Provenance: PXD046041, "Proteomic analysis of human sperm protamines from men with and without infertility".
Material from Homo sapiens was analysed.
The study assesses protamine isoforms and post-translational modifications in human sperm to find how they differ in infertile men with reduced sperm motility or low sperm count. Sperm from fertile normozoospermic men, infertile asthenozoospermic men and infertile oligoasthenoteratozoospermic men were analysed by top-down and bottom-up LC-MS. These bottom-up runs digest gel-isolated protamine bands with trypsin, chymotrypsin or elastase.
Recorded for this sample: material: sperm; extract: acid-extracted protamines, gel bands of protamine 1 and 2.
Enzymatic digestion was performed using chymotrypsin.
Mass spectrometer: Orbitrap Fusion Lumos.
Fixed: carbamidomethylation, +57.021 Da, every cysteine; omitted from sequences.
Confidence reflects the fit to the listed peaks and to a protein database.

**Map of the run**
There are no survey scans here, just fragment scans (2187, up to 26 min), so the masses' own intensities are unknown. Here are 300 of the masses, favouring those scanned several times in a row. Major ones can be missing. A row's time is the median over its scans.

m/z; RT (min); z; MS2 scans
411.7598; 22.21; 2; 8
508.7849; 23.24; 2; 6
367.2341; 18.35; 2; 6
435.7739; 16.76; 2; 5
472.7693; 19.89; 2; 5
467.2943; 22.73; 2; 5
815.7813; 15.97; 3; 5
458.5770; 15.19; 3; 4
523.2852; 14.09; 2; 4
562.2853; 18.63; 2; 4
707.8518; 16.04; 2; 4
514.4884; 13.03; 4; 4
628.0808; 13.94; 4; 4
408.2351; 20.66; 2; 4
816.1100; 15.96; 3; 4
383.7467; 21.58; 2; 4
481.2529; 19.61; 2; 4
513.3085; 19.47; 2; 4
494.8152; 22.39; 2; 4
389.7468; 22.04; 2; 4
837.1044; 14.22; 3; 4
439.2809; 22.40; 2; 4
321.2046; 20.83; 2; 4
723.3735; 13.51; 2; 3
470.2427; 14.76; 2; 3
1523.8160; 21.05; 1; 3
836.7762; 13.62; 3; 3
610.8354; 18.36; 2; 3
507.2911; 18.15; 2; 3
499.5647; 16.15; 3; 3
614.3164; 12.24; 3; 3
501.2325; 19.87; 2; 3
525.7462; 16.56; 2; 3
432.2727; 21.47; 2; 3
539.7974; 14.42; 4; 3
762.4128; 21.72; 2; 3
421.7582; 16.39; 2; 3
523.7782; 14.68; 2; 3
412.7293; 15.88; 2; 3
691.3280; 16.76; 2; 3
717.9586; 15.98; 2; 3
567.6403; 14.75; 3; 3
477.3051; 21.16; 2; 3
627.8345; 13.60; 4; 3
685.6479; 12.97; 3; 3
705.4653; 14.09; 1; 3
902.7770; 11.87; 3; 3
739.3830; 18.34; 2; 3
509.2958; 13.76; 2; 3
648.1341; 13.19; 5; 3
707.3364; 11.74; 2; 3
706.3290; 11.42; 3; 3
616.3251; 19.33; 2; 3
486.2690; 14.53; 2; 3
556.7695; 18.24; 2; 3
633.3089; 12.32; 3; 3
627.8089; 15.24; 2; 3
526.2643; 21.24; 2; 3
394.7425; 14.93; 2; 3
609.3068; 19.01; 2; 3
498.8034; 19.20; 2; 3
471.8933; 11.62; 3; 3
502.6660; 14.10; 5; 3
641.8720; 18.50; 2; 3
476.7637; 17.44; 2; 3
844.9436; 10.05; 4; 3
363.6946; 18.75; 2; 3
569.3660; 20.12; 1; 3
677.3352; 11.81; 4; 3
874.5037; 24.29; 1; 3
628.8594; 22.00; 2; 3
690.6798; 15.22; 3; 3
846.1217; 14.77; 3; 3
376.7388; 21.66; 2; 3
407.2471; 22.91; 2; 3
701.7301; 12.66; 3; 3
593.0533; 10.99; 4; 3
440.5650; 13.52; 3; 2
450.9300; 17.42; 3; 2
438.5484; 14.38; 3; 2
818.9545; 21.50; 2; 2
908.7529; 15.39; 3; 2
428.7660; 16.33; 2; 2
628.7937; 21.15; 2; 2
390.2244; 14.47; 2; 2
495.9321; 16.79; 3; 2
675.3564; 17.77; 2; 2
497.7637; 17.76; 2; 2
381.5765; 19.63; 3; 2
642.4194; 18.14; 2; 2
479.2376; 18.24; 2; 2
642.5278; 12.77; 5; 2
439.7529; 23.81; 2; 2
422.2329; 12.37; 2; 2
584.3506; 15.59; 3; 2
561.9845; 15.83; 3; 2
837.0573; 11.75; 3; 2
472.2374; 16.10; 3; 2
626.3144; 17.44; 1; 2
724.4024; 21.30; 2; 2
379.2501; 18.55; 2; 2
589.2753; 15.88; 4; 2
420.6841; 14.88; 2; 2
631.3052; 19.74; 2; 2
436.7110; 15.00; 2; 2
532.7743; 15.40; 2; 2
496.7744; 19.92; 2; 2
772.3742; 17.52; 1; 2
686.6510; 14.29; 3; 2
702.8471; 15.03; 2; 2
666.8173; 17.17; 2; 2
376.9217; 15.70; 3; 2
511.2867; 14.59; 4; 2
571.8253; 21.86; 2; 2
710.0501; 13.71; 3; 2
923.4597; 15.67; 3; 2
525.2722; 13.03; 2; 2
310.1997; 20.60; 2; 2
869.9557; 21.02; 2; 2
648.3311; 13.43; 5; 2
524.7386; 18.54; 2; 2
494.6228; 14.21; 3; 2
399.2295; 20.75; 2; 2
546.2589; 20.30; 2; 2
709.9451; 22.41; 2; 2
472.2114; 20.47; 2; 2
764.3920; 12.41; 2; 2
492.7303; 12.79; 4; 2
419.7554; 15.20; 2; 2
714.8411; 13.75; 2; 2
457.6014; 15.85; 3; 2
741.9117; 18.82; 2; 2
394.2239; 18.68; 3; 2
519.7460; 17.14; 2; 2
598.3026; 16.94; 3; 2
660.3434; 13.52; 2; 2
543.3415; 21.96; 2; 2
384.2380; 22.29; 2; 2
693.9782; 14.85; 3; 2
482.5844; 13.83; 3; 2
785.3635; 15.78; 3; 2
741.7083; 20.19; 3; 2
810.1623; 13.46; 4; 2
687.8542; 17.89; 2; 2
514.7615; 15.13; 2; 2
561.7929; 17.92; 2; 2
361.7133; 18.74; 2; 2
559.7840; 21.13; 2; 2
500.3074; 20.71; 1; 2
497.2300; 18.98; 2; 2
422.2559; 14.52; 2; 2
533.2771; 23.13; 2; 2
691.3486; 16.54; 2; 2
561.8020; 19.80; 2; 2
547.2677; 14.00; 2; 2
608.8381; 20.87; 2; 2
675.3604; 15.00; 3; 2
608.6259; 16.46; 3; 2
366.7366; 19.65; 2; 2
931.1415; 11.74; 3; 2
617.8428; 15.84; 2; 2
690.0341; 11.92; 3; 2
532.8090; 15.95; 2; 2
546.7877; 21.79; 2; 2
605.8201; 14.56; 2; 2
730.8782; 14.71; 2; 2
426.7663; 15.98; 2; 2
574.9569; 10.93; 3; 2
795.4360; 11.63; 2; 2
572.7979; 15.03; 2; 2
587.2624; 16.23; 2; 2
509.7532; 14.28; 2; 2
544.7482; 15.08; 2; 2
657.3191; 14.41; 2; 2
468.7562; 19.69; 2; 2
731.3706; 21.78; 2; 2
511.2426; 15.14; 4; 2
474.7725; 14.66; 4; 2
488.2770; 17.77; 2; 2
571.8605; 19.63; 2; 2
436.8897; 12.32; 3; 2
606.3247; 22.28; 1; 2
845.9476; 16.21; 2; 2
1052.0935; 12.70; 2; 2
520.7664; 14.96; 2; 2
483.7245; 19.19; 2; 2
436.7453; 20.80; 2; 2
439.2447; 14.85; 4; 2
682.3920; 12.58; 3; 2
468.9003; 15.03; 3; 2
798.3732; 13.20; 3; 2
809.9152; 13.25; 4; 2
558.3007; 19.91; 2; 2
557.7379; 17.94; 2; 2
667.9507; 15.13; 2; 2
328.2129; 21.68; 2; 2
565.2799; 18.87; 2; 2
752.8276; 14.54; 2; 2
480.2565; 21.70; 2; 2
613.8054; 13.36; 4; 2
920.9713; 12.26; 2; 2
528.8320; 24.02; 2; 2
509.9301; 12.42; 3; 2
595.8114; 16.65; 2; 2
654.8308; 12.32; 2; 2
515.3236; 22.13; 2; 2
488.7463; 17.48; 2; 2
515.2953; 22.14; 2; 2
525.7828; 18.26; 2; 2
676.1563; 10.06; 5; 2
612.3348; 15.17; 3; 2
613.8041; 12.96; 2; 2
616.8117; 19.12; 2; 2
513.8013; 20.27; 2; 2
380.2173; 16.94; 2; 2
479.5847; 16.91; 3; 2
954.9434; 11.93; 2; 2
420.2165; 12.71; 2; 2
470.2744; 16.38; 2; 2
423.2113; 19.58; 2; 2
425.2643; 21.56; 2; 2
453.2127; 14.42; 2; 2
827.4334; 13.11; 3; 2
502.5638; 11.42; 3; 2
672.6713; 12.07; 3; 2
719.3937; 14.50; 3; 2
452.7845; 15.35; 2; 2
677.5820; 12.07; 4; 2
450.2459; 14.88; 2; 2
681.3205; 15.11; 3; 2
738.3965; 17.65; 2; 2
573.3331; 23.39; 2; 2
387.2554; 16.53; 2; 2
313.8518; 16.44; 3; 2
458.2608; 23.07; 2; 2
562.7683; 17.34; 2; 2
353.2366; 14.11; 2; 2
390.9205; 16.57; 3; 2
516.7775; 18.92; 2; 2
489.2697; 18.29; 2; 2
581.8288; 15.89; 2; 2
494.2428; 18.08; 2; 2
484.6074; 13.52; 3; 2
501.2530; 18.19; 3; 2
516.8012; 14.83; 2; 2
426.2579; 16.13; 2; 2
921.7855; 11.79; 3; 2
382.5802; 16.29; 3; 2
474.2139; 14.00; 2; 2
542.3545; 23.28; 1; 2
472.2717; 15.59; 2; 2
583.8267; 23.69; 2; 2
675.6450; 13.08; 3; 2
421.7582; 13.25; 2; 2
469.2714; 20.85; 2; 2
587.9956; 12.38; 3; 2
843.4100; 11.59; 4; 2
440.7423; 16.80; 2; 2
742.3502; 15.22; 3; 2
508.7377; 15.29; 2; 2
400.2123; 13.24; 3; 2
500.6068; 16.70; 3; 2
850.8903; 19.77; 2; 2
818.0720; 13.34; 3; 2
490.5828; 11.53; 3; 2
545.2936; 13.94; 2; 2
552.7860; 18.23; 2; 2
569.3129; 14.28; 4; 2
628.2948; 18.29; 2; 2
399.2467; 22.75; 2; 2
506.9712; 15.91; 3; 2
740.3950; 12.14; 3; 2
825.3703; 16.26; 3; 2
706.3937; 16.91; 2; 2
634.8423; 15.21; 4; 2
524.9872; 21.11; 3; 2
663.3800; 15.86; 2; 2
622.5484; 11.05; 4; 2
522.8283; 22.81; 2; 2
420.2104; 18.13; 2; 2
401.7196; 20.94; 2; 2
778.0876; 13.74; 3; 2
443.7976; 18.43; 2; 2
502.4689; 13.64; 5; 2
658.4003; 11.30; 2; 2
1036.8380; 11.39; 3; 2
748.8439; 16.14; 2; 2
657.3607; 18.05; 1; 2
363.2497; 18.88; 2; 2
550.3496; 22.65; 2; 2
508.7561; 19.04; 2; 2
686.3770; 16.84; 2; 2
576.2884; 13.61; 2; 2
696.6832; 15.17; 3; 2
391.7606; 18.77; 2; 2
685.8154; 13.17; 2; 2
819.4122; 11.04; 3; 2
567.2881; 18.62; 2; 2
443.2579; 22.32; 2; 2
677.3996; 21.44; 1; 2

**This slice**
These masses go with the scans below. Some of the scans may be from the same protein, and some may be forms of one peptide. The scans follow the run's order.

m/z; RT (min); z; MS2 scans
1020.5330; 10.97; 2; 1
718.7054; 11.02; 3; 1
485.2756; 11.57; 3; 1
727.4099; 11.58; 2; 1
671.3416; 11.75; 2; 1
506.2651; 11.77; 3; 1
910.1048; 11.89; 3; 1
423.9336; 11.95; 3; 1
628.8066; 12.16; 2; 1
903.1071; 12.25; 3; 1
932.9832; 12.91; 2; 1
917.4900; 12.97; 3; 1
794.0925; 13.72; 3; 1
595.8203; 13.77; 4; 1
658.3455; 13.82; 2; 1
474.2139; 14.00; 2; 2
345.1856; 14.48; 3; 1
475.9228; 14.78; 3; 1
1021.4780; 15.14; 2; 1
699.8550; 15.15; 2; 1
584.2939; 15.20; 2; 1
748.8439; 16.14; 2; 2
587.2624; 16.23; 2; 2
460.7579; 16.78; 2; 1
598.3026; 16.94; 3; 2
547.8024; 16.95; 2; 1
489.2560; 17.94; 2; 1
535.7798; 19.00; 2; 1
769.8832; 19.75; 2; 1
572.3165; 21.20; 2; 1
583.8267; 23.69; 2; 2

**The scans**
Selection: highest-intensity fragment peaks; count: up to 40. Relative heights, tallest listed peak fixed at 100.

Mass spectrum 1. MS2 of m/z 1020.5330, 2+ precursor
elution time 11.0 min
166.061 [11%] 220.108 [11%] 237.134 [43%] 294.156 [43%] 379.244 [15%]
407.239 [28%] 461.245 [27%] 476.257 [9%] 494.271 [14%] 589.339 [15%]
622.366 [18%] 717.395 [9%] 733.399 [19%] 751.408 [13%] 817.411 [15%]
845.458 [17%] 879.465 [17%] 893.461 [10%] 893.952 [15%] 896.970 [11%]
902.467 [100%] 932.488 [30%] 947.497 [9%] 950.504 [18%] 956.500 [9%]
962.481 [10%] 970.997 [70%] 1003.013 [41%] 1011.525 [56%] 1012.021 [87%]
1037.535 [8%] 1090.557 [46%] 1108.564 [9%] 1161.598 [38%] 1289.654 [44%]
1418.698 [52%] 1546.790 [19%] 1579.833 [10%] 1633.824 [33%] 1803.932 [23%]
Peak assignments:
461.245: y4
589.339: y5
717.395: y6
845.458: y8
932.488: y9
1090.557: y11
1161.598: y12
1289.654: y13
1418.698: y14
1546.790: y15
1633.824: y16
817.411: y16++
1803.932: y18
902.467: y18++
970.997: y19++
237.134: b2
294.156: b3
407.239: b4
494.271: b5
622.366: b6
751.408: b7
879.465: b8
950.504: b9
1037.535: b10
1108.564: b11
896.970: b18++
947.497: b19++
893.461: y18-H2O++
893.952: y18-NH3++
962.481: y19-NH3++
476.257: b5-H2O
733.399: b7-H2O
379.244: a4
1011.525: precursor-H2O++
1012.021: precursor-NH3++
Sequence: VHGLSKEQASASGAQKGRTQ
How sure: 0.99
Source protein: Semenogelin-2 (SEMG2, Q02383)

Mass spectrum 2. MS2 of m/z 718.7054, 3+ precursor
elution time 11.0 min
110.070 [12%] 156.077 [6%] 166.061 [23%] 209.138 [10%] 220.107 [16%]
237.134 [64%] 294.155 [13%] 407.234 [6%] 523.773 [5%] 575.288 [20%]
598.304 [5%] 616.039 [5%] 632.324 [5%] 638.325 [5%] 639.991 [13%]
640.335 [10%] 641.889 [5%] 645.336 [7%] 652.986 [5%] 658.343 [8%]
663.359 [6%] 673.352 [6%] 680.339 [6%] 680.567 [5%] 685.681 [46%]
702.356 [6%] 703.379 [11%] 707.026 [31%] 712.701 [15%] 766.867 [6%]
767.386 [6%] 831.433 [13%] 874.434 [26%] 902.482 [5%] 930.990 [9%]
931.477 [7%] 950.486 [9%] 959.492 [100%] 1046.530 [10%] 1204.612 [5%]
Compared with scan 1, the neutral mass is about 114.04 Da heavier. The peaks in common include scan 1's b2, b3 and b4. Moved by the same mass: that scan's y4 to 575.288 (y6 here), y5 to 703.379 (y7 here), y6 to 831.433 (y8 here), y8 to 959.492 (y10 here), y9 to 1046.530 (y11 here).
Peak assignments:
575.288: y6
703.379: y7
831.433: y8
902.482: y9
959.492: y10
1046.530: y11
523.773: y11++
1204.612: y13
638.325: y14++
702.356: y15++
766.867: y16++
874.434: y18++
930.990: y19++
639.991: y20+++
685.681: y21+++
237.134: b2
294.155: b3
407.234: b4
598.304: b12++
950.486: y20-H2O++
209.138: a2
712.701: precursor-H2O+++
110.070: imm. H
Sequence: VHGLSKEQASASGAQKGRTQGG
How sure: 0.99
Source protein: Semenogelin-2 (SEMG2, Q02383)

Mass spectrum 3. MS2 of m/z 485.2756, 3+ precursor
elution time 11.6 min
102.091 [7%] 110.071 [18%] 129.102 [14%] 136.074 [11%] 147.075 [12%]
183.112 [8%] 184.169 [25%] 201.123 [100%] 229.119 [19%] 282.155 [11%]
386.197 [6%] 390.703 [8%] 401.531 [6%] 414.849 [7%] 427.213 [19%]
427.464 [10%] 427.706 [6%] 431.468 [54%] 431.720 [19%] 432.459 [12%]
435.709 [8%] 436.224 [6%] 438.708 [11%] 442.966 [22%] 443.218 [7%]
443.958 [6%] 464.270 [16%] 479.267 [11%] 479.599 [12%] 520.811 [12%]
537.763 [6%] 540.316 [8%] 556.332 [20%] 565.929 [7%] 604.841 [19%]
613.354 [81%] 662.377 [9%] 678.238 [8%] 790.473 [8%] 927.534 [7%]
Peak assignments:
147.075: y1
662.377: y6
790.473: y7
927.534: y8
464.270: y8++
520.811: y9++
556.332: y10++
613.354: y11++
229.119: b2
604.841: y11-NH3++
201.123: a2
479.267: precursor-H2O+++
479.599: precursor-NH3+++
110.071: imm. H
Sequence: DLNALHKATKSKQ
How sure: 0.99
Source protein: Semenogelin-2 (SEMG2, Q02383)

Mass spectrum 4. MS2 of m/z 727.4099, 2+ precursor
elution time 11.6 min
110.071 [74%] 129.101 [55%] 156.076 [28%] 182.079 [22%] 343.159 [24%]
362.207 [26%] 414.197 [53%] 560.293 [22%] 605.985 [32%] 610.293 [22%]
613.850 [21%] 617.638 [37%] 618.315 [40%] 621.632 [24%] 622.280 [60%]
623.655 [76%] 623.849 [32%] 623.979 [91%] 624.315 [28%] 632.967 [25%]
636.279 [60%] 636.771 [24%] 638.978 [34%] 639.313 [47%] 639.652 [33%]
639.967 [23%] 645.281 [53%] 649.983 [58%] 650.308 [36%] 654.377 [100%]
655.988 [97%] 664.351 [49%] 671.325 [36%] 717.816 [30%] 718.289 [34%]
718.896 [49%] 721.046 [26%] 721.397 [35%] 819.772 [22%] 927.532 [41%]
Peak assignments:
362.207: y3
927.532: y8
343.159: b3
414.197: b4
664.351: b6
654.377: b12++
718.896: precursor-NH3++
110.071: imm. H
Sequence: DLNALHKATKSKQ
How sure: 0.99
Source protein: Semenogelin-2 (SEMG2, Q02383)

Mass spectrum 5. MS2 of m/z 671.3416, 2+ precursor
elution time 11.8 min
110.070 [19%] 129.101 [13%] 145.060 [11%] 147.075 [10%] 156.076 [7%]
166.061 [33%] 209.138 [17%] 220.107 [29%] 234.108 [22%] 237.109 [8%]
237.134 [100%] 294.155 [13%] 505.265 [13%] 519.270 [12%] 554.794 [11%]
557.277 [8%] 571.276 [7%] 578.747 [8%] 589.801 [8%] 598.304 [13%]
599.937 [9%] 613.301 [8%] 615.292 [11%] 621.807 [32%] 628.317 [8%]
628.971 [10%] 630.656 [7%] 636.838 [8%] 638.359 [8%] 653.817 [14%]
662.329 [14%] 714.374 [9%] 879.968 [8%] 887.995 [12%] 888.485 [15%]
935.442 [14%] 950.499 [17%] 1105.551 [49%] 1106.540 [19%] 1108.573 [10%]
Against scan 1, the neutral mass is about 698.38 Da lighter. Shared peaks include scan 1's b2, b3, b9 and b11. Moved by the same mass, divided by the ion's charge: that scan's b19++ to 598.304 (b12++ here), y8 to 147.075 (y2 here), y9 to 234.108 (y3 here), y16 to 935.442 (y10 here), y18 to 1105.551 (y12 here).
Peak assignments:
147.075: y2
234.108: y3
935.442: y10
1105.551: y12
621.807: y13++
237.134: b2
294.155: b3
950.499: b9
519.270: b10++
1108.573: b11
554.794: b11++
598.304: b12++
613.301: y13-NH3++
589.801: b12-NH3++
209.138: a2
662.329: precursor-H2O++
145.060: int. SG
110.070: imm. H
Sequence: VHGLSKEQASASGA
How sure: 0.99
Source protein: Semenogelin-2 (SEMG2, Q02383)

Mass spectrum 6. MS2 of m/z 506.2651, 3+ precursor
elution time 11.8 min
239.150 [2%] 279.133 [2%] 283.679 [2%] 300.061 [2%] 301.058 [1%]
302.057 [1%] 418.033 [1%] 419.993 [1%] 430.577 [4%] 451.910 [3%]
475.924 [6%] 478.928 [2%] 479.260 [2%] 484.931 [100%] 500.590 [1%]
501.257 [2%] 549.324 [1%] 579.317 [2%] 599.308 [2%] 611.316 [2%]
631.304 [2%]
Peak assignments:
279.133: y2
631.304: y11++
283.679: b5++
599.308: y11-CH4SO++
239.150: b2-NH3
549.324: b5-NH3
611.316: b11-NH3++
484.931: precursor-CH4SO+++
500.590: precursor-NH3+++
Sequence: VRGPRPQGM[Oxidation]RSPY
How sure: 0.80
Other contenders: VRGPRP[Oxidation]QGMRSPY, probability 0.05
Source protein: PIK3R3 upstream open reading frame protein (P3R3URF, A0A087WWA1)

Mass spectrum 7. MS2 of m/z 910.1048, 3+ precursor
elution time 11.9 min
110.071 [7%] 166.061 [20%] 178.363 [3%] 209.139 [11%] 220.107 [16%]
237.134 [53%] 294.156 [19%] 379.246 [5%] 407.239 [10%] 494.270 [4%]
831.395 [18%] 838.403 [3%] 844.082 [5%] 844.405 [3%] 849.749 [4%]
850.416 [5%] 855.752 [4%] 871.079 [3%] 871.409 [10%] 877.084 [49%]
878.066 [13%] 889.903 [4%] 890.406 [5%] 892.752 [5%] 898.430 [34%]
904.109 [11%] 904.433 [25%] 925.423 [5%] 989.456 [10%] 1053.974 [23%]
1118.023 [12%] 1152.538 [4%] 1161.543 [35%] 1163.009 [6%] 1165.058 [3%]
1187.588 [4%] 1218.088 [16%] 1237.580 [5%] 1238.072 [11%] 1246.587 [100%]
Peak assignments: nothing assigned
Sequence: no reliable match

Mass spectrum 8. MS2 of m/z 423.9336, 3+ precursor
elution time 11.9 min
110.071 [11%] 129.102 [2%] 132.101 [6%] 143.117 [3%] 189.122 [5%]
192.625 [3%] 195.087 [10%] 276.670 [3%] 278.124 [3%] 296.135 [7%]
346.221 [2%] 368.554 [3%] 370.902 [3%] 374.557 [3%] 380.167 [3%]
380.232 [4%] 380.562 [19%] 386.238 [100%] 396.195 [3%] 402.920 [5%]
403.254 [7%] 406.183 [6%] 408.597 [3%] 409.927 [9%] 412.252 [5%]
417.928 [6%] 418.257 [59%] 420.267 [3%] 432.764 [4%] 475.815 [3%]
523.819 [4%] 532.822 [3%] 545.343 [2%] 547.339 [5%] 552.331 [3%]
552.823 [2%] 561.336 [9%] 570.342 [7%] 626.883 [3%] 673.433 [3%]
Peak assignments:
132.101: y1
189.122: y2
545.343: y5
673.433: y6
192.625: b3++
432.764: b8-NH3++
532.822: b10-NH3++
561.336: b11-NH3++
417.928: precursor-H2O+++
418.257: precursor-NH3+++
Sequence: ARRGGVKRISGL
How sure: 0.90
Source protein: Histone H4 (H4C1, P62805)

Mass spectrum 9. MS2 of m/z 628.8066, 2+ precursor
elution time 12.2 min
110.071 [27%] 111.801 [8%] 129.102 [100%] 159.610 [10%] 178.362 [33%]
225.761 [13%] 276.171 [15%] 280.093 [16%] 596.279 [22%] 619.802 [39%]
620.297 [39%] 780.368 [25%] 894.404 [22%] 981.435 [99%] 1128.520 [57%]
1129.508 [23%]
Peak assignments:
280.093: y2
780.368: y7
894.404: y8
981.435: y9
1128.520: y10
276.171: b2
619.802: precursor-H2O++
620.297: precursor-NH3++
Sequence: KFSNSGSRITC
How sure: 0.99
Source protein: Phospholipase A2, membrane associated (PLA2G2A, P14555)

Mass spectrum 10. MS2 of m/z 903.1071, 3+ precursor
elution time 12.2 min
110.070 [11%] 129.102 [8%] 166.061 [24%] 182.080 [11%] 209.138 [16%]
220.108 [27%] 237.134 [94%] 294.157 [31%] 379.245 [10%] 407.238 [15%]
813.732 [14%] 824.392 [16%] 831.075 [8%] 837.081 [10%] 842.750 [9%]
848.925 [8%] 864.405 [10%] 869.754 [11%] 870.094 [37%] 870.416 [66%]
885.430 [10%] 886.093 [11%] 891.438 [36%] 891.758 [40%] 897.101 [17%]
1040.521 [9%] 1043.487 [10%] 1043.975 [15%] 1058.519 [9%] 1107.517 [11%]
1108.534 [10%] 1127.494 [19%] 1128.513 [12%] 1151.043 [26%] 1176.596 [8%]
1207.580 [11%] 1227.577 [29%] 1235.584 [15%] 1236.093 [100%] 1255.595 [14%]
Peak assignments:
182.080: y1
1127.494: y11
1255.595: y12
1043.487: y21++
1107.517: y22++
1151.043: y23++
1207.580: y24++
1236.093: y25++
824.392: y25+++
237.134: b2
294.157: b3
407.238: b4
1040.521: b21++
1176.596: b24++
870.416: y18-NH3++
1227.577: y25-NH3++
1235.584: b13-H2O
209.138: a2
379.245: a4
897.101: precursor-H2O+++
110.070: imm. H
Sequence: VHGLSKEQ[Deamidated]ASASGAQKGRTQGGSQSSY
How sure: 0.45
Other contenders: VHGLSKEQASASGAQ[Deamidated]KGRTQGGSQSSY, probability 0.40
Source protein: Semenogelin-2 (SEMG2, Q02383), if the peptide is right

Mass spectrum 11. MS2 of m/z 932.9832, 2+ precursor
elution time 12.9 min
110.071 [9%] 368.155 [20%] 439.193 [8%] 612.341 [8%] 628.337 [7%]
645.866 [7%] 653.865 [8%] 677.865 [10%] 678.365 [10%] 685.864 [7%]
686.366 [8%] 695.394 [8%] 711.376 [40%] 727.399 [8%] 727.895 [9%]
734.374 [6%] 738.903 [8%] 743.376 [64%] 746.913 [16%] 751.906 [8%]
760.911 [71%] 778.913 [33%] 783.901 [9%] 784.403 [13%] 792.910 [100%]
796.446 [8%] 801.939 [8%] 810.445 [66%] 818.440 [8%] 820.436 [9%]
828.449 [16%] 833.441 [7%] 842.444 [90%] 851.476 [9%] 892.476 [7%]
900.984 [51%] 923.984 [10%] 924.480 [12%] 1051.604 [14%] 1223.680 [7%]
Peak assignments:
368.155: b3
439.193: b4
851.476: b7
1051.604: b9
1223.680: b11
612.341: b11++
685.864: b12++
743.376: b13++
792.910: b14++
842.444: b15++
734.374: b13-H2O++
783.901: b14-H2O++
784.403: b14-NH3++
833.441: b15-H2O++
900.984: precursor-CH4SO++
923.984: precursor-H2O++
110.071: imm. H
686.366: b12++ isotope
924.480: precursor-H2O++ isotope
Sequence: TEHAKRKTVTAM[Oxidation]DVVY
How sure: 0.99
Source protein: Histone H4 (H4C1, P62805)

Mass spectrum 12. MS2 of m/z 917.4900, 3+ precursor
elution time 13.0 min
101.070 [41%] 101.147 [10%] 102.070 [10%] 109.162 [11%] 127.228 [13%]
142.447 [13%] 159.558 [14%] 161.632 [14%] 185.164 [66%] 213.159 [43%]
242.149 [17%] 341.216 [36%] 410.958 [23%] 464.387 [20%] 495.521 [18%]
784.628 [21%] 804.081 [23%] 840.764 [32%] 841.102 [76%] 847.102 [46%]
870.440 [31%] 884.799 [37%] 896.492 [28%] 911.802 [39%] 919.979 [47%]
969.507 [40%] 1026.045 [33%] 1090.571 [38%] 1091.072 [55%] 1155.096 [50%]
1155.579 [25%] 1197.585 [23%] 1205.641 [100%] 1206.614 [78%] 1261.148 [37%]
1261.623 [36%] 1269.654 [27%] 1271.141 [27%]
Peak assignments:
870.440: y14++
919.979: y15++
969.507: y16++
1026.045: y17++
1090.571: y18++
1155.096: y19++
1205.641: y20++
804.081: y20+++
1269.654: y21++
213.159: b2
341.216: b3
1261.148: y21-NH3++
185.164: a2
911.802: precursor-NH3+++
242.149: int. LQ
101.070: imm. Q
1091.072: y18++ isotope
Sequence: VLQTEELVVNKQQRETKNSHQNK
How sure: 0.90
Source protein: Semenogelin-2 (SEMG2, Q02383)

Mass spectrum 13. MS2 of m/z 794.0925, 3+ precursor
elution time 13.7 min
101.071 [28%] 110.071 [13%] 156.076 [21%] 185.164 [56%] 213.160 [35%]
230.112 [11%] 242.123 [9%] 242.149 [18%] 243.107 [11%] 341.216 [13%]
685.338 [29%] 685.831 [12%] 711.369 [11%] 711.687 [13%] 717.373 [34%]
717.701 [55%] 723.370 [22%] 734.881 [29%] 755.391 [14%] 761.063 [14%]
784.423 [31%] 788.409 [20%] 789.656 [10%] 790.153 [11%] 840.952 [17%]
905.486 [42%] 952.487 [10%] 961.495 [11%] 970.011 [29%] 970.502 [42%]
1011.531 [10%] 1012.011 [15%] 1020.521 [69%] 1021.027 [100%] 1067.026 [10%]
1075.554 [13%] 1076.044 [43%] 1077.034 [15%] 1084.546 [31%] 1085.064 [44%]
Relative to scan 12, this peptide measures about 370.19 Da lighter. Recurring here: that scan's b2 and b3. Shifted by that mass, divided by the ion's charge: scan 12's y14++ to 685.338 (y11++ here), y15++ to 734.881 (y12++ here), y16++ to 784.423 (y13++ here), y17++ to 840.952 (y14++ here), y18++ to 905.486 (y15++ here).
Peak assignments:
156.076: y1
243.107: y2
685.338: y11++
734.881: y12++
784.423: y13++
840.952: y14++
905.486: y15++
970.011: y16++
1020.521: y17++
1084.546: y18++
723.370: y18+++
761.063: y19+++
213.160: b2
341.216: b3
961.495: y16-NH3++
1011.531: y17-H2O++
1012.011: y17-NH3++
1075.554: y18-H2O++
1076.044: y18-NH3++
185.164: a2
788.409: precursor-NH3+++
230.112: int. QT
242.149: int. LQ
101.071: imm. Q
110.071: imm. H
1021.027: y17++ isotope
Sequence: VLQTEELVVNKQQRETKNSH
How sure: 0.99
Source protein: Semenogelin-2 (SEMG2, Q02383)

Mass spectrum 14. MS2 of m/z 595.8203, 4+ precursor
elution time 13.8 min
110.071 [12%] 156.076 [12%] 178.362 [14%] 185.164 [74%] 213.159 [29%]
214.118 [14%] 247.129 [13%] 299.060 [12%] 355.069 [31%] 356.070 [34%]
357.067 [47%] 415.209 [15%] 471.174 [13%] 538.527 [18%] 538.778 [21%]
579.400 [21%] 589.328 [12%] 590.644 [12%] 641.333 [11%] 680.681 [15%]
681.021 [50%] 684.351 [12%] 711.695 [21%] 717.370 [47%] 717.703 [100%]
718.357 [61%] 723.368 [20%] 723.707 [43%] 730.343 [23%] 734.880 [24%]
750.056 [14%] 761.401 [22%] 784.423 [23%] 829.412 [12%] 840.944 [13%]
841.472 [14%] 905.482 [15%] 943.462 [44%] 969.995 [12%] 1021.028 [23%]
Same neutral mass as scan 13, at another charge and at about the same time. The peaks in common include that scan's b2, y1, y12++, y13++, y14++, y15++, y16++ and y18+++.
Peak assignments:
156.076: y1
734.880: y12++
784.423: y13++
840.944: y14++
905.482: y15++
969.995: y16++
680.681: y17+++
723.368: y18+++
213.159: b2
185.164: a2
110.071: imm. H
723.707: y18+++ isotope
Sequence: VLQTEELVVNKQQRETKNSH
How sure: 0.90
Source protein: Semenogelin-2 (SEMG2, Q02383)

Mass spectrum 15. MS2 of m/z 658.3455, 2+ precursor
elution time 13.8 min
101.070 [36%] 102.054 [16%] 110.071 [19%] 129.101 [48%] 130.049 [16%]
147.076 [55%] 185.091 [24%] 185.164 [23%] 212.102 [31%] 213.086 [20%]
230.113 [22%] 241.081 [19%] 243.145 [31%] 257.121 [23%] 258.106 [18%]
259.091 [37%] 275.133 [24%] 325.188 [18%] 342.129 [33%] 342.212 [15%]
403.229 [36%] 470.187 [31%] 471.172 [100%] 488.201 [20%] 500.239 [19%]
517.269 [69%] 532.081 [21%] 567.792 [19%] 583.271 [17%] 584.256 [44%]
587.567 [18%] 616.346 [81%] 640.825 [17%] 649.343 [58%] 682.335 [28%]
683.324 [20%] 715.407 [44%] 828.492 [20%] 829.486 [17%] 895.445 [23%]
Peak assignments:
147.076: y1
275.133: y2
403.229: y3
517.269: y4
616.346: y5
715.407: y6
828.492: y7
230.113: b2
488.201: b4
130.049: y1-NH3
258.106: y2-NH3
500.239: y4-NH3
212.102: b2-H2O
213.086: b2-NH3
342.129: b3-NH3
470.187: b4-H2O
471.172: b4-NH3
583.271: b5-H2O
584.256: b5-NH3
682.335: b6-H2O
683.324: b6-NH3
895.445: b8-H2O
101.070: a1
649.343: precursor-H2O++
241.081: int. EE-H2O
243.145: int. NK
259.091: int. EE
342.212: int. VNK
102.054: imm. E
Sequence: QTEELVVNKQQ
How sure: 0.99
Source protein: Semenogelin-2 (SEMG2, Q02383)

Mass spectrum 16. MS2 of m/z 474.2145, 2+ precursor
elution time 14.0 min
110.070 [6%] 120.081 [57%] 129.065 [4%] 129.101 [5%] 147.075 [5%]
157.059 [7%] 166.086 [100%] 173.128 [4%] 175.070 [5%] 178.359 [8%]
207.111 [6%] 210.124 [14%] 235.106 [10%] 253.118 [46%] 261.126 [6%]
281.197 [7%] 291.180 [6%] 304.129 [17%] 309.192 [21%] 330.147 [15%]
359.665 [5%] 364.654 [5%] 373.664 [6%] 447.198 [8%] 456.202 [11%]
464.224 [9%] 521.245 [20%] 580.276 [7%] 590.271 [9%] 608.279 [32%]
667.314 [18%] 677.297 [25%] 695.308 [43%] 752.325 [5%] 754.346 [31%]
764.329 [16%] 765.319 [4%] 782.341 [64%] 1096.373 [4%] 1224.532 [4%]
Peak assignments:
166.086: y1
253.118: y2
464.224: b4
521.245: b5
261.126: b5++
608.279: b6
695.308: b7
782.341: b8
235.106: y2-H2O
447.198: b4-NH3
590.271: b6-H2O
677.297: b7-H2O
764.329: b8-H2O
765.319: b8-NH3
667.314: a7
754.346: a8
147.075: int. SS-CO
157.059: int. SS-H2O
175.070: int. SS
120.081: imm. F
Sequence: RGSYGSSSF
How sure: 0.99
Source protein: Keratin, type I cytoskeletal 10 (KRT10, P13645) (or a close relative), a common contaminant

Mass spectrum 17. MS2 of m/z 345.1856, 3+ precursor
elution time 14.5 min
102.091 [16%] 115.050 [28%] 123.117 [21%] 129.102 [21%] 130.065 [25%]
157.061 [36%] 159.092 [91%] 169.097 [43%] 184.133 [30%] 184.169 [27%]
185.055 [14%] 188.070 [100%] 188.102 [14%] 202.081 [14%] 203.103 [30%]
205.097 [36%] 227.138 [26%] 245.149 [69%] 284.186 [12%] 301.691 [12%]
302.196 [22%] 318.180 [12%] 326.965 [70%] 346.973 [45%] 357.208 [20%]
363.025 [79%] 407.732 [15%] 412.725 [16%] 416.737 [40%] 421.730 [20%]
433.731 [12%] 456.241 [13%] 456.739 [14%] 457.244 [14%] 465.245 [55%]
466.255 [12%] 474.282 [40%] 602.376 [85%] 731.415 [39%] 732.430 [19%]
Peak assignments:
205.097: y1
318.180: y2
474.282: y3
602.376: y4
301.691: y4++
731.415: y5
416.737: y6++
202.081: b2
357.208: y5-H2O++
407.732: y6-H2O++
465.245: y7-NH3++
185.055: b2-NH3
159.092: imm. W
Sequence: SNTEKRLW
How sure: 0.99
Source protein: Semenogelin-2 (SEMG2, Q02383)

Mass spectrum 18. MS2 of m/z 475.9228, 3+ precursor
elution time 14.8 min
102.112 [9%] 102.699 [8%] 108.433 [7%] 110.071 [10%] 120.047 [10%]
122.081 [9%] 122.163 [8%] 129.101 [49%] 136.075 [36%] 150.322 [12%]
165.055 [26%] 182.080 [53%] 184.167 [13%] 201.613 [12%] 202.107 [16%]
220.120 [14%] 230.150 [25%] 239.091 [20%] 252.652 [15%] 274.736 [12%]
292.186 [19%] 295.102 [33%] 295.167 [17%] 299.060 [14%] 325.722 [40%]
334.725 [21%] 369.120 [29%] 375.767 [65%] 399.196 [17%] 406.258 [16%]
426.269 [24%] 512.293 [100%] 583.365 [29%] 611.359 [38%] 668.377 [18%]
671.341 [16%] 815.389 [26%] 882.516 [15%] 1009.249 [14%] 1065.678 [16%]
Peak assignments:
182.080: y1
295.167: y2
671.341: y5
815.389: y7
512.293: b6
611.359: b7
668.377: b8
399.196: y7-H2O++
583.365: a7
136.075: imm. Y
Sequence: LRGGAGVGSM[Oxidation]TKIY
How sure: 0.90
Source protein: Small ribosomal subunit protein eS19 (RPS19, P39019)

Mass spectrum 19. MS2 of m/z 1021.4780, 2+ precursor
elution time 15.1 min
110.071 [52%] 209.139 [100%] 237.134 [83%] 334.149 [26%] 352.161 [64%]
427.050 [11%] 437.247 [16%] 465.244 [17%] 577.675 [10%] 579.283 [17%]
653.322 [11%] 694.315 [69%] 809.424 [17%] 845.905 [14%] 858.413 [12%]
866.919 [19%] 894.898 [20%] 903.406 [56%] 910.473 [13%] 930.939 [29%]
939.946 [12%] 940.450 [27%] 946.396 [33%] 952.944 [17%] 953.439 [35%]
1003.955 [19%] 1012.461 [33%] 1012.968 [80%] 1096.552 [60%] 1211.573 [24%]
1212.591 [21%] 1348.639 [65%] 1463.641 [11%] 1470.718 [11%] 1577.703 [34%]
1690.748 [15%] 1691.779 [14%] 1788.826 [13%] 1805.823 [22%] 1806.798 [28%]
Peak assignments:
653.322: y5
809.424: y6
910.473: y7
1096.552: y8
1211.573: y9
1348.639: y10
1577.703: y12
845.905: y13++
1805.823: y14
903.406: y14++
952.944: y15++
237.134: b2
352.161: b3
465.244: b4
579.283: b5
694.315: b6
946.396: b8
866.919: b14++
930.939: b15++
894.898: y14-NH3++
334.149: b3-H2O
209.139: a2
437.247: a4
1012.461: precursor-H2O++
1012.968: precursor-NH3++
110.071: imm. H
953.439: y15++ isotope
Sequence: HVDINDHDWTRKSQQY
How sure: 0.99
Source protein: Semenogelin-2 (SEMG2, Q02383)

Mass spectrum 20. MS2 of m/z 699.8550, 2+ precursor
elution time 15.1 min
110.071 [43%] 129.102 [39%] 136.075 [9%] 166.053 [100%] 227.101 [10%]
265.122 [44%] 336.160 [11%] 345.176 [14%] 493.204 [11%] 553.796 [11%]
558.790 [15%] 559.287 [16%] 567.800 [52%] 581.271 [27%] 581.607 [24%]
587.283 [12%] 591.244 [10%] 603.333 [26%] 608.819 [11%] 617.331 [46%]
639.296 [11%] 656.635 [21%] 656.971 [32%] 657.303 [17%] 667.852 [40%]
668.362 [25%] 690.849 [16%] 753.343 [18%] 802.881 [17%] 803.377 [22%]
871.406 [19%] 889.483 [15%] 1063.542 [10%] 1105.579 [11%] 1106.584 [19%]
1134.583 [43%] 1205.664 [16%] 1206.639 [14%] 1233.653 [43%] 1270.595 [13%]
Peak assignments:
166.053: y1
265.122: y2
336.160: y3
1270.595: y11
345.176: b3
889.483: b7
1063.542: b9
1134.583: b10
567.800: b10++
1233.653: b11
617.331: b11++
558.790: b10-H2O++
559.287: b10-NH3++
608.819: b11-NH3++
1106.584: a10
1205.664: a11
667.852: precursor-CH4SO++
690.849: precursor-H2O++
Sequence: KTDLRFQSSAVM[Oxidation]
How sure: 0.99
Source protein: Histone H3.1 (H3C1, P68431) (or a close relative)

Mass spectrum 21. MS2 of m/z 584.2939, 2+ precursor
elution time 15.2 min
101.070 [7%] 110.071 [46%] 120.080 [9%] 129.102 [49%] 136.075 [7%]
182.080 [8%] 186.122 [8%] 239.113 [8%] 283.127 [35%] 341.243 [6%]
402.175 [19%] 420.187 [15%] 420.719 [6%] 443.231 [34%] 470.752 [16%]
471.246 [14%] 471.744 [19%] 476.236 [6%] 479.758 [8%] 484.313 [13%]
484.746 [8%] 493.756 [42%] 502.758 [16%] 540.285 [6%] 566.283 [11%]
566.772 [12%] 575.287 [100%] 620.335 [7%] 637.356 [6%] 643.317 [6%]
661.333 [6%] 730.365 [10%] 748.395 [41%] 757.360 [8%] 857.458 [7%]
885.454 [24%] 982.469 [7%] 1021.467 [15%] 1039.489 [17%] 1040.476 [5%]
Peak assignments:
182.080: y1
283.127: y2
420.187: y3
661.333: y5
982.469: y8
1039.489: y9
186.122: b2
620.335: b6
748.395: b7
885.454: b8
443.231: b8++
493.756: b9++
402.175: y3-H2O
643.317: y5-H2O
1021.467: y9-H2O
484.746: b9-H2O++
857.458: a8
575.287: precursor-H2O++
239.113: int. HT
101.070: imm. Q
110.071: imm. H
120.080: imm. F
136.075: imm. Y
Sequence: KGSFSIQHTY
How sure: 0.99
Source protein: Semenogelin-2 (SEMG2, Q02383)

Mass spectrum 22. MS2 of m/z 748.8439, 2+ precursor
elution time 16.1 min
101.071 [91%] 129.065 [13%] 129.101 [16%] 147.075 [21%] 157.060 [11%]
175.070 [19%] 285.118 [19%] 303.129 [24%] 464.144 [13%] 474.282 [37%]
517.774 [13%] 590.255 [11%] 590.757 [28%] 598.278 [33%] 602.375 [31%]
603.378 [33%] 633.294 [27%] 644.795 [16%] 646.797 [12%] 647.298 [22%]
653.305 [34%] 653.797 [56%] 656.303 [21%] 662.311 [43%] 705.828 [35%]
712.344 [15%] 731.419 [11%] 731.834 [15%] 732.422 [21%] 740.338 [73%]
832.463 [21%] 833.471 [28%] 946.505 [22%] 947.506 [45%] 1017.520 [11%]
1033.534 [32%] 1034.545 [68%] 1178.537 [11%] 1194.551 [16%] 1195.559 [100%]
Compared with scan 17, the neutral mass is about 463.14 Da heavier. The peaks in common include that scan's y3, y4 and y5.
Peak assignments:
474.282: y3
602.375: y4
731.419: y5
832.463: y6
1194.551: y9
175.070: b2
303.129: b3
590.255: b10++
646.797: b11++
653.305: y10-NH3++
157.060: b2-H2O
285.118: b3-H2O
147.075: a2
740.338: precursor-NH3++
464.144: int. CSN[Deamidated]T
101.071: imm. Q
Sequence: SSQCSN[Deamidated]TEKRLW
How sure: 0.85
Source protein: Semenogelin-2 (SEMG2, Q02383)

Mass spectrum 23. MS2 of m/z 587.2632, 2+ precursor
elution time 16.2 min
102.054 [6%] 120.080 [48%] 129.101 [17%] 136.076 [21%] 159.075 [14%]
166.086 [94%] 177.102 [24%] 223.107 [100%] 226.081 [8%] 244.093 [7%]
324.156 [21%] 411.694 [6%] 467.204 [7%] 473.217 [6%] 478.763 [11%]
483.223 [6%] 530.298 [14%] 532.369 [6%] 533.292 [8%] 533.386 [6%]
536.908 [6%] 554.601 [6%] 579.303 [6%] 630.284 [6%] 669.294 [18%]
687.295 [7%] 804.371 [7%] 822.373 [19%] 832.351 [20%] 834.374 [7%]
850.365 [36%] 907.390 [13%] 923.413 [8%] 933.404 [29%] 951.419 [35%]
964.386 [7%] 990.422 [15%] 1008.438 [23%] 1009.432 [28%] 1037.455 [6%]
Peak assignments:
166.086: y1
223.107: y2
324.156: y3
244.093: b2
630.284: b5
850.365: b7
951.419: b8
1008.438: b9
226.081: b2-H2O
669.294: b6-H2O
832.351: b7-H2O
933.404: b8-H2O
467.204: b8-H2O++
990.422: b9-H2O
102.054: a1
822.373: a7
159.075: int. TG
120.080: imm. F
136.076: imm. Y
Sequence: ENTREGYTGF
How sure: 0.99
Source protein: Lysozyme-like protein 4 (LYZL4, Q96KX0)

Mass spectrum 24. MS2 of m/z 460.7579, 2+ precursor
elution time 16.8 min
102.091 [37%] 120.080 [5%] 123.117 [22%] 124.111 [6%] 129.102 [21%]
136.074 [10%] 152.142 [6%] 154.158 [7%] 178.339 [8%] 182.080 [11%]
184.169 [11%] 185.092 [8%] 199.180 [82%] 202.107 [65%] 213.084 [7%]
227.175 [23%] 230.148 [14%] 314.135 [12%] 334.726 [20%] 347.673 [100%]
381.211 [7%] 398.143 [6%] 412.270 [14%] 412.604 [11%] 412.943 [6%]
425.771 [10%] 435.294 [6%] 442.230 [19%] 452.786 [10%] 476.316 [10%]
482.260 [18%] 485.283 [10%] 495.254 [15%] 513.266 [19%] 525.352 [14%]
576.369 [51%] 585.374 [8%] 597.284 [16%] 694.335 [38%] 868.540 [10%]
Peak assignments:
182.080: y1
381.211: y3
482.260: y4
597.284: y5
694.335: y6
347.673: y6++
227.175: b2
199.180: a2
314.135: int. PDT
442.230: int. PDTK
513.266: int. PDTKA
136.074: imm. Y
Sequence: LLPDTKAY
How sure: 0.99
Source protein: Endoplasmin (HSP90B1, P14625)

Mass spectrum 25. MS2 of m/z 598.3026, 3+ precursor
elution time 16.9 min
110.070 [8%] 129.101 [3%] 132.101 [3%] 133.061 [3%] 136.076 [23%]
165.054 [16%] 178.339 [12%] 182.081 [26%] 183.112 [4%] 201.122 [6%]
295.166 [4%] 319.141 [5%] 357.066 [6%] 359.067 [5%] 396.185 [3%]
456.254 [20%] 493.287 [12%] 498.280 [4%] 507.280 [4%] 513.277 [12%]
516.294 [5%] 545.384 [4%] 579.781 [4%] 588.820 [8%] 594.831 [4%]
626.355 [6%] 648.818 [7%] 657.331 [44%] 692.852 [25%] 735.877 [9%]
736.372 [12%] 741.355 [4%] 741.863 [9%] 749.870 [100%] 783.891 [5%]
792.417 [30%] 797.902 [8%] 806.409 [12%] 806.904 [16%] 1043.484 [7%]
Peak assignments:
182.081: y1
295.166: y2
456.254: b4
513.277: b5
626.355: b6
657.331: b12++
692.852: b13++
749.870: b14++
806.409: b15++
648.818: b12-NH3++
741.355: b14-NH3++
797.902: b15-NH3++
136.076: imm. Y
806.904: b15++ isotope
Sequence: RAIDGINQRSSDANLY
How sure: 0.90
Source protein: Cathelicidin antimicrobial peptide (CAMP, P49913)

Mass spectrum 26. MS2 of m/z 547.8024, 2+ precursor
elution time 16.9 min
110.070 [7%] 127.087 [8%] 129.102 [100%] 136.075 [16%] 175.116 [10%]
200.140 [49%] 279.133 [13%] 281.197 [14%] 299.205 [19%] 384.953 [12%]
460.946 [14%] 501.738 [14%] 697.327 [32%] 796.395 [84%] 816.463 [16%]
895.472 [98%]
Peak assignments:
279.133: y2
697.327: y5
796.395: y6
895.472: y7
200.140: b2
299.205: b3
816.463: b7
281.197: b3-H2O
136.075: imm. Y
Sequence: AKVVFRDPY
How sure: 0.99
Source protein: Large ribosomal subunit protein uL2 (RPL8, P62917)

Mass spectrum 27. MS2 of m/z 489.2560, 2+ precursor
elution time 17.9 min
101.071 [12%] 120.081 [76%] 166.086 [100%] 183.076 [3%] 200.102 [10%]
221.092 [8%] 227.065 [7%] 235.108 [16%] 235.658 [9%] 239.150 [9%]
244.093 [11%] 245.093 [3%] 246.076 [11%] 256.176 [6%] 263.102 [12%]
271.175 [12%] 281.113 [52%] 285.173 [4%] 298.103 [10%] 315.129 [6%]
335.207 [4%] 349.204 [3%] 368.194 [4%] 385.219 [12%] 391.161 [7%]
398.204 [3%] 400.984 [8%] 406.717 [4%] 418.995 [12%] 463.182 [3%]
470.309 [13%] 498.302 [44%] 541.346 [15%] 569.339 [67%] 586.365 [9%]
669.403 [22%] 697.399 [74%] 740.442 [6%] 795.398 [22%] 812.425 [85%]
Peak assignments:
166.086: y1
281.113: y2
256.176: b2
385.219: b3
498.302: b4
569.339: b5
285.173: b5++
697.399: b6
349.204: b6++
812.425: b7
406.717: b7++
263.102: y2-H2O
391.161: y3-H2O
463.182: y4-NH3
239.150: b2-NH3
368.194: b3-NH3
795.398: b7-NH3
398.204: b7-NH3++
470.309: a4
541.346: a5
669.403: a6
200.102: int. AQ
244.093: int. QD
315.129: int. AQD
101.071: imm. Q
120.081: imm. F
Sequence: VREIAQDF
How sure: 0.98
Source protein: Histone H3.1 (H3C1, P68431) (or a close relative)

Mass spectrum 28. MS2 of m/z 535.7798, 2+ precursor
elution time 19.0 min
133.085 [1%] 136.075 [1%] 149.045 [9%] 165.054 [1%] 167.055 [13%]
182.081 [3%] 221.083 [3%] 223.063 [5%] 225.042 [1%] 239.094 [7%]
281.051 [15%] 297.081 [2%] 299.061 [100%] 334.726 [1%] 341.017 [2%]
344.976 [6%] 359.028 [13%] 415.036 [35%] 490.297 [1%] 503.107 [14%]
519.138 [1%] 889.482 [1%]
Peak assignments: nothing assigned
Sequence: unassigned

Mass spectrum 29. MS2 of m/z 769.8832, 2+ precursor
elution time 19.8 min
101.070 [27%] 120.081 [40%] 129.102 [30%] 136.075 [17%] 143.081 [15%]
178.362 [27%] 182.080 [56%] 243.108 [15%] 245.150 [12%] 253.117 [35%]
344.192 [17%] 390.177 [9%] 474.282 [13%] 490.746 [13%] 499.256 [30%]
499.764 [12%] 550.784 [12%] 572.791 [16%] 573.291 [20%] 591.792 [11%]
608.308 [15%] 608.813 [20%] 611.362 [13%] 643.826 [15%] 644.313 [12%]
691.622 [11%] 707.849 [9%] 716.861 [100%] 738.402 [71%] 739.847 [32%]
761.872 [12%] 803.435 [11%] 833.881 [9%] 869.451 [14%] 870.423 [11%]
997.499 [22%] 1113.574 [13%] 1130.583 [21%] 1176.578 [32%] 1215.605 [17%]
Peak assignments:
182.080: y1
253.117: y2
344.192: b3
869.451: b8
997.499: b9
499.256: b9++
572.791: b10++
1215.605: b11
608.308: b11++
643.826: b12++
490.746: b9-NH3++
390.177: int. NQF
101.070: imm. Q
120.081: imm. F
136.075: imm. Y
573.291: b10++ isotope
608.813: b11++ isotope
Sequence: KTNPSNINQFAAAY
How sure: 0.99
Source protein: Calcium-binding tyrosine phosphorylation-regulated protein (CABYR, O75952)

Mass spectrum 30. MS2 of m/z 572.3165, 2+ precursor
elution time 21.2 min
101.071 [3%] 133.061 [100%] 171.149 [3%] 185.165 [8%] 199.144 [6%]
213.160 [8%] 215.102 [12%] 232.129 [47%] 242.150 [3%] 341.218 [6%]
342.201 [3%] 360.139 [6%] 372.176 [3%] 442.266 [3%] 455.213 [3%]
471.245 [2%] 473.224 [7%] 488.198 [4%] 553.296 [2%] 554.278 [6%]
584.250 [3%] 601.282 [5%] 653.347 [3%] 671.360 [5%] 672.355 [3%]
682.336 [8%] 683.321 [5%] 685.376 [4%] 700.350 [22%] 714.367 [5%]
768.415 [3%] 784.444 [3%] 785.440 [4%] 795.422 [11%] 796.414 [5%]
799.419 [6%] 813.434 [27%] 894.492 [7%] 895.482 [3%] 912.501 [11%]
Peak assignments:
133.061: y1
232.129: y2
213.160: b2
341.218: b3
442.266: b4
700.350: b6
813.434: b7
912.501: b8
215.102: y2-NH3
553.296: b5-H2O
554.278: b5-NH3
682.336: b6-H2O
683.321: b6-NH3
795.422: b7-H2O
796.414: b7-NH3
894.492: b8-H2O
895.482: b8-NH3
185.165: a2
672.355: a6
785.440: a7
171.149: int. VV-CO
199.144: int. VV
242.150: int. LQ
342.201: int. ELV
360.139: int. TEE
372.176: int. EEL
471.245: int. EELV
473.224: int. TEEL
488.198: int. QTEE
101.071: imm. Q
Sequence: VLQTEELVVN
How sure: 0.99
Source protein: Semenogelin-2 (SEMG2, Q02383)

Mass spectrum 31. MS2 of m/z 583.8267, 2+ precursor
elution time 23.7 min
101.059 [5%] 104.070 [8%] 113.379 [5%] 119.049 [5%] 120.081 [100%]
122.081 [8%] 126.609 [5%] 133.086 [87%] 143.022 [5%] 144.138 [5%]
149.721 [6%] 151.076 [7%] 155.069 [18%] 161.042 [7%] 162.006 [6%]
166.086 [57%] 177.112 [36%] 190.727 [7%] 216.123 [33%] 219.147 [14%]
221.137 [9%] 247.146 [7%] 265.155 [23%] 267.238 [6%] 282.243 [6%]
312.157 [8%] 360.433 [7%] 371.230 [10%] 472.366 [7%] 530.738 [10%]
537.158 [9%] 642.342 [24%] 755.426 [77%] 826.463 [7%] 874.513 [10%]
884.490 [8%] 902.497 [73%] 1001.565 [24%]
Peak assignments:
166.086: y1
265.155: y2
642.342: b6
755.426: b7
902.497: b8
1001.565: b9
247.146: y2-H2O
884.490: b8-H2O
312.157: int. PDV
120.081: imm. F
Sequence: KTTPDVIFVF
How sure: 0.90
Source protein: Small ribosomal subunit protein eS24 (RPS24, P62847)

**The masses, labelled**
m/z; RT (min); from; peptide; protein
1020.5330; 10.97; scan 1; VHGLSKEQASASGAQKGRTQ; SEMG2
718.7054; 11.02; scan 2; VHGLSKEQASASGAQKGRTQGG; SEMG2
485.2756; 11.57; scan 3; DLNALHKATKSKQ; SEMG2
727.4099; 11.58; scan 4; DLNALHKATKSKQ; SEMG2
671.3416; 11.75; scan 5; VHGLSKEQASASGA; SEMG2
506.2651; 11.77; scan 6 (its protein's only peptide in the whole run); VRGPRPQGM[Oxidation]RSPY (site uncertain); P3R3URF (rests on one peptide)
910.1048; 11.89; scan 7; unlabelled; -
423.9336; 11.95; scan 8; ARRGGVKRISGL; H4C1
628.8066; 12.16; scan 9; KFSNSGSRITC; PLA2G2A
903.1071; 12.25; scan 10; VHGLSKEQ[Deamidated]ASASGAQKGRTQGGSQSSY (only a guess); SEMG2, if the peptide is right
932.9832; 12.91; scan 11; TEHAKRKTVTAM[Oxidation]DVVY; H4C1
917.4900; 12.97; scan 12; VLQTEELVVNKQQRETKNSHQNK; SEMG2
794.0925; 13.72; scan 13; VLQTEELVVNKQQRETKNSH; SEMG2
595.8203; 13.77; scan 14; VLQTEELVVNKQQRETKNSH; SEMG2
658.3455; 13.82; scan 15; QTEELVVNKQQ; SEMG2
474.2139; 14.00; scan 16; RGSYGSSSF; KRT10 (or a close relative), a contaminant
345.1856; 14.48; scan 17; SNTEKRLW; SEMG2
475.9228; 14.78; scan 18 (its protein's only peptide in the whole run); LRGGAGVGSM[Oxidation]TKIY; RPS19 (rests on one peptide)
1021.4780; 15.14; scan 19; HVDINDHDWTRKSQQY; SEMG2
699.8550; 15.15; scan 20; KTDLRFQSSAVM[Oxidation]; H3C1 (or a close relative)
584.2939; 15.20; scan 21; KGSFSIQHTY; SEMG2
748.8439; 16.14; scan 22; SSQCSN[Deamidated]TEKRLW; SEMG2
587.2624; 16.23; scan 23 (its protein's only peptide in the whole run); ENTREGYTGF; LYZL4 (rests on one peptide)
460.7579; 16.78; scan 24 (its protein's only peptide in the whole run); LLPDTKAY; HSP90B1 (rests on one peptide)
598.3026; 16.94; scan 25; RAIDGINQRSSDANLY; CAMP
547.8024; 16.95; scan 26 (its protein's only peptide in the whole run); AKVVFRDPY; RPL8 (rests on one peptide)
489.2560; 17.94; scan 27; VREIAQDF; H3C1 (or a close relative)
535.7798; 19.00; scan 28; unlabelled; -
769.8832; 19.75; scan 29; KTNPSNINQFAAAY; CABYR
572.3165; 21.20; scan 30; VLQTEELVVN; SEMG2
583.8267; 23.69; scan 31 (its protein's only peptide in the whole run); KTTPDVIFVF; RPS24 (rests on one peptide)

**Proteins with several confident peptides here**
- Scans 1, 2, 3, 4, 5, 12, 13, 14, 15, 17, 19, 21, 22 and 30: 12 peptides of Semenogelin-2 (SEMG2, Q02383). These scans cover residues 60-98, 156-189 and 195-217 of its 582 residues. Scan 10 may belong here too.
- Scans 8 and 11: 2 peptides of Histone H4 (H4C1, P62805). These scans cover residues 39-50 and 74-89 of its 103 residues.
- Scans 20 and 27: 2 peptides of Histone H3.1 (H3C1, P68431). These scans cover residues 72-91 of its 136 residues. Each could also come from a close relative.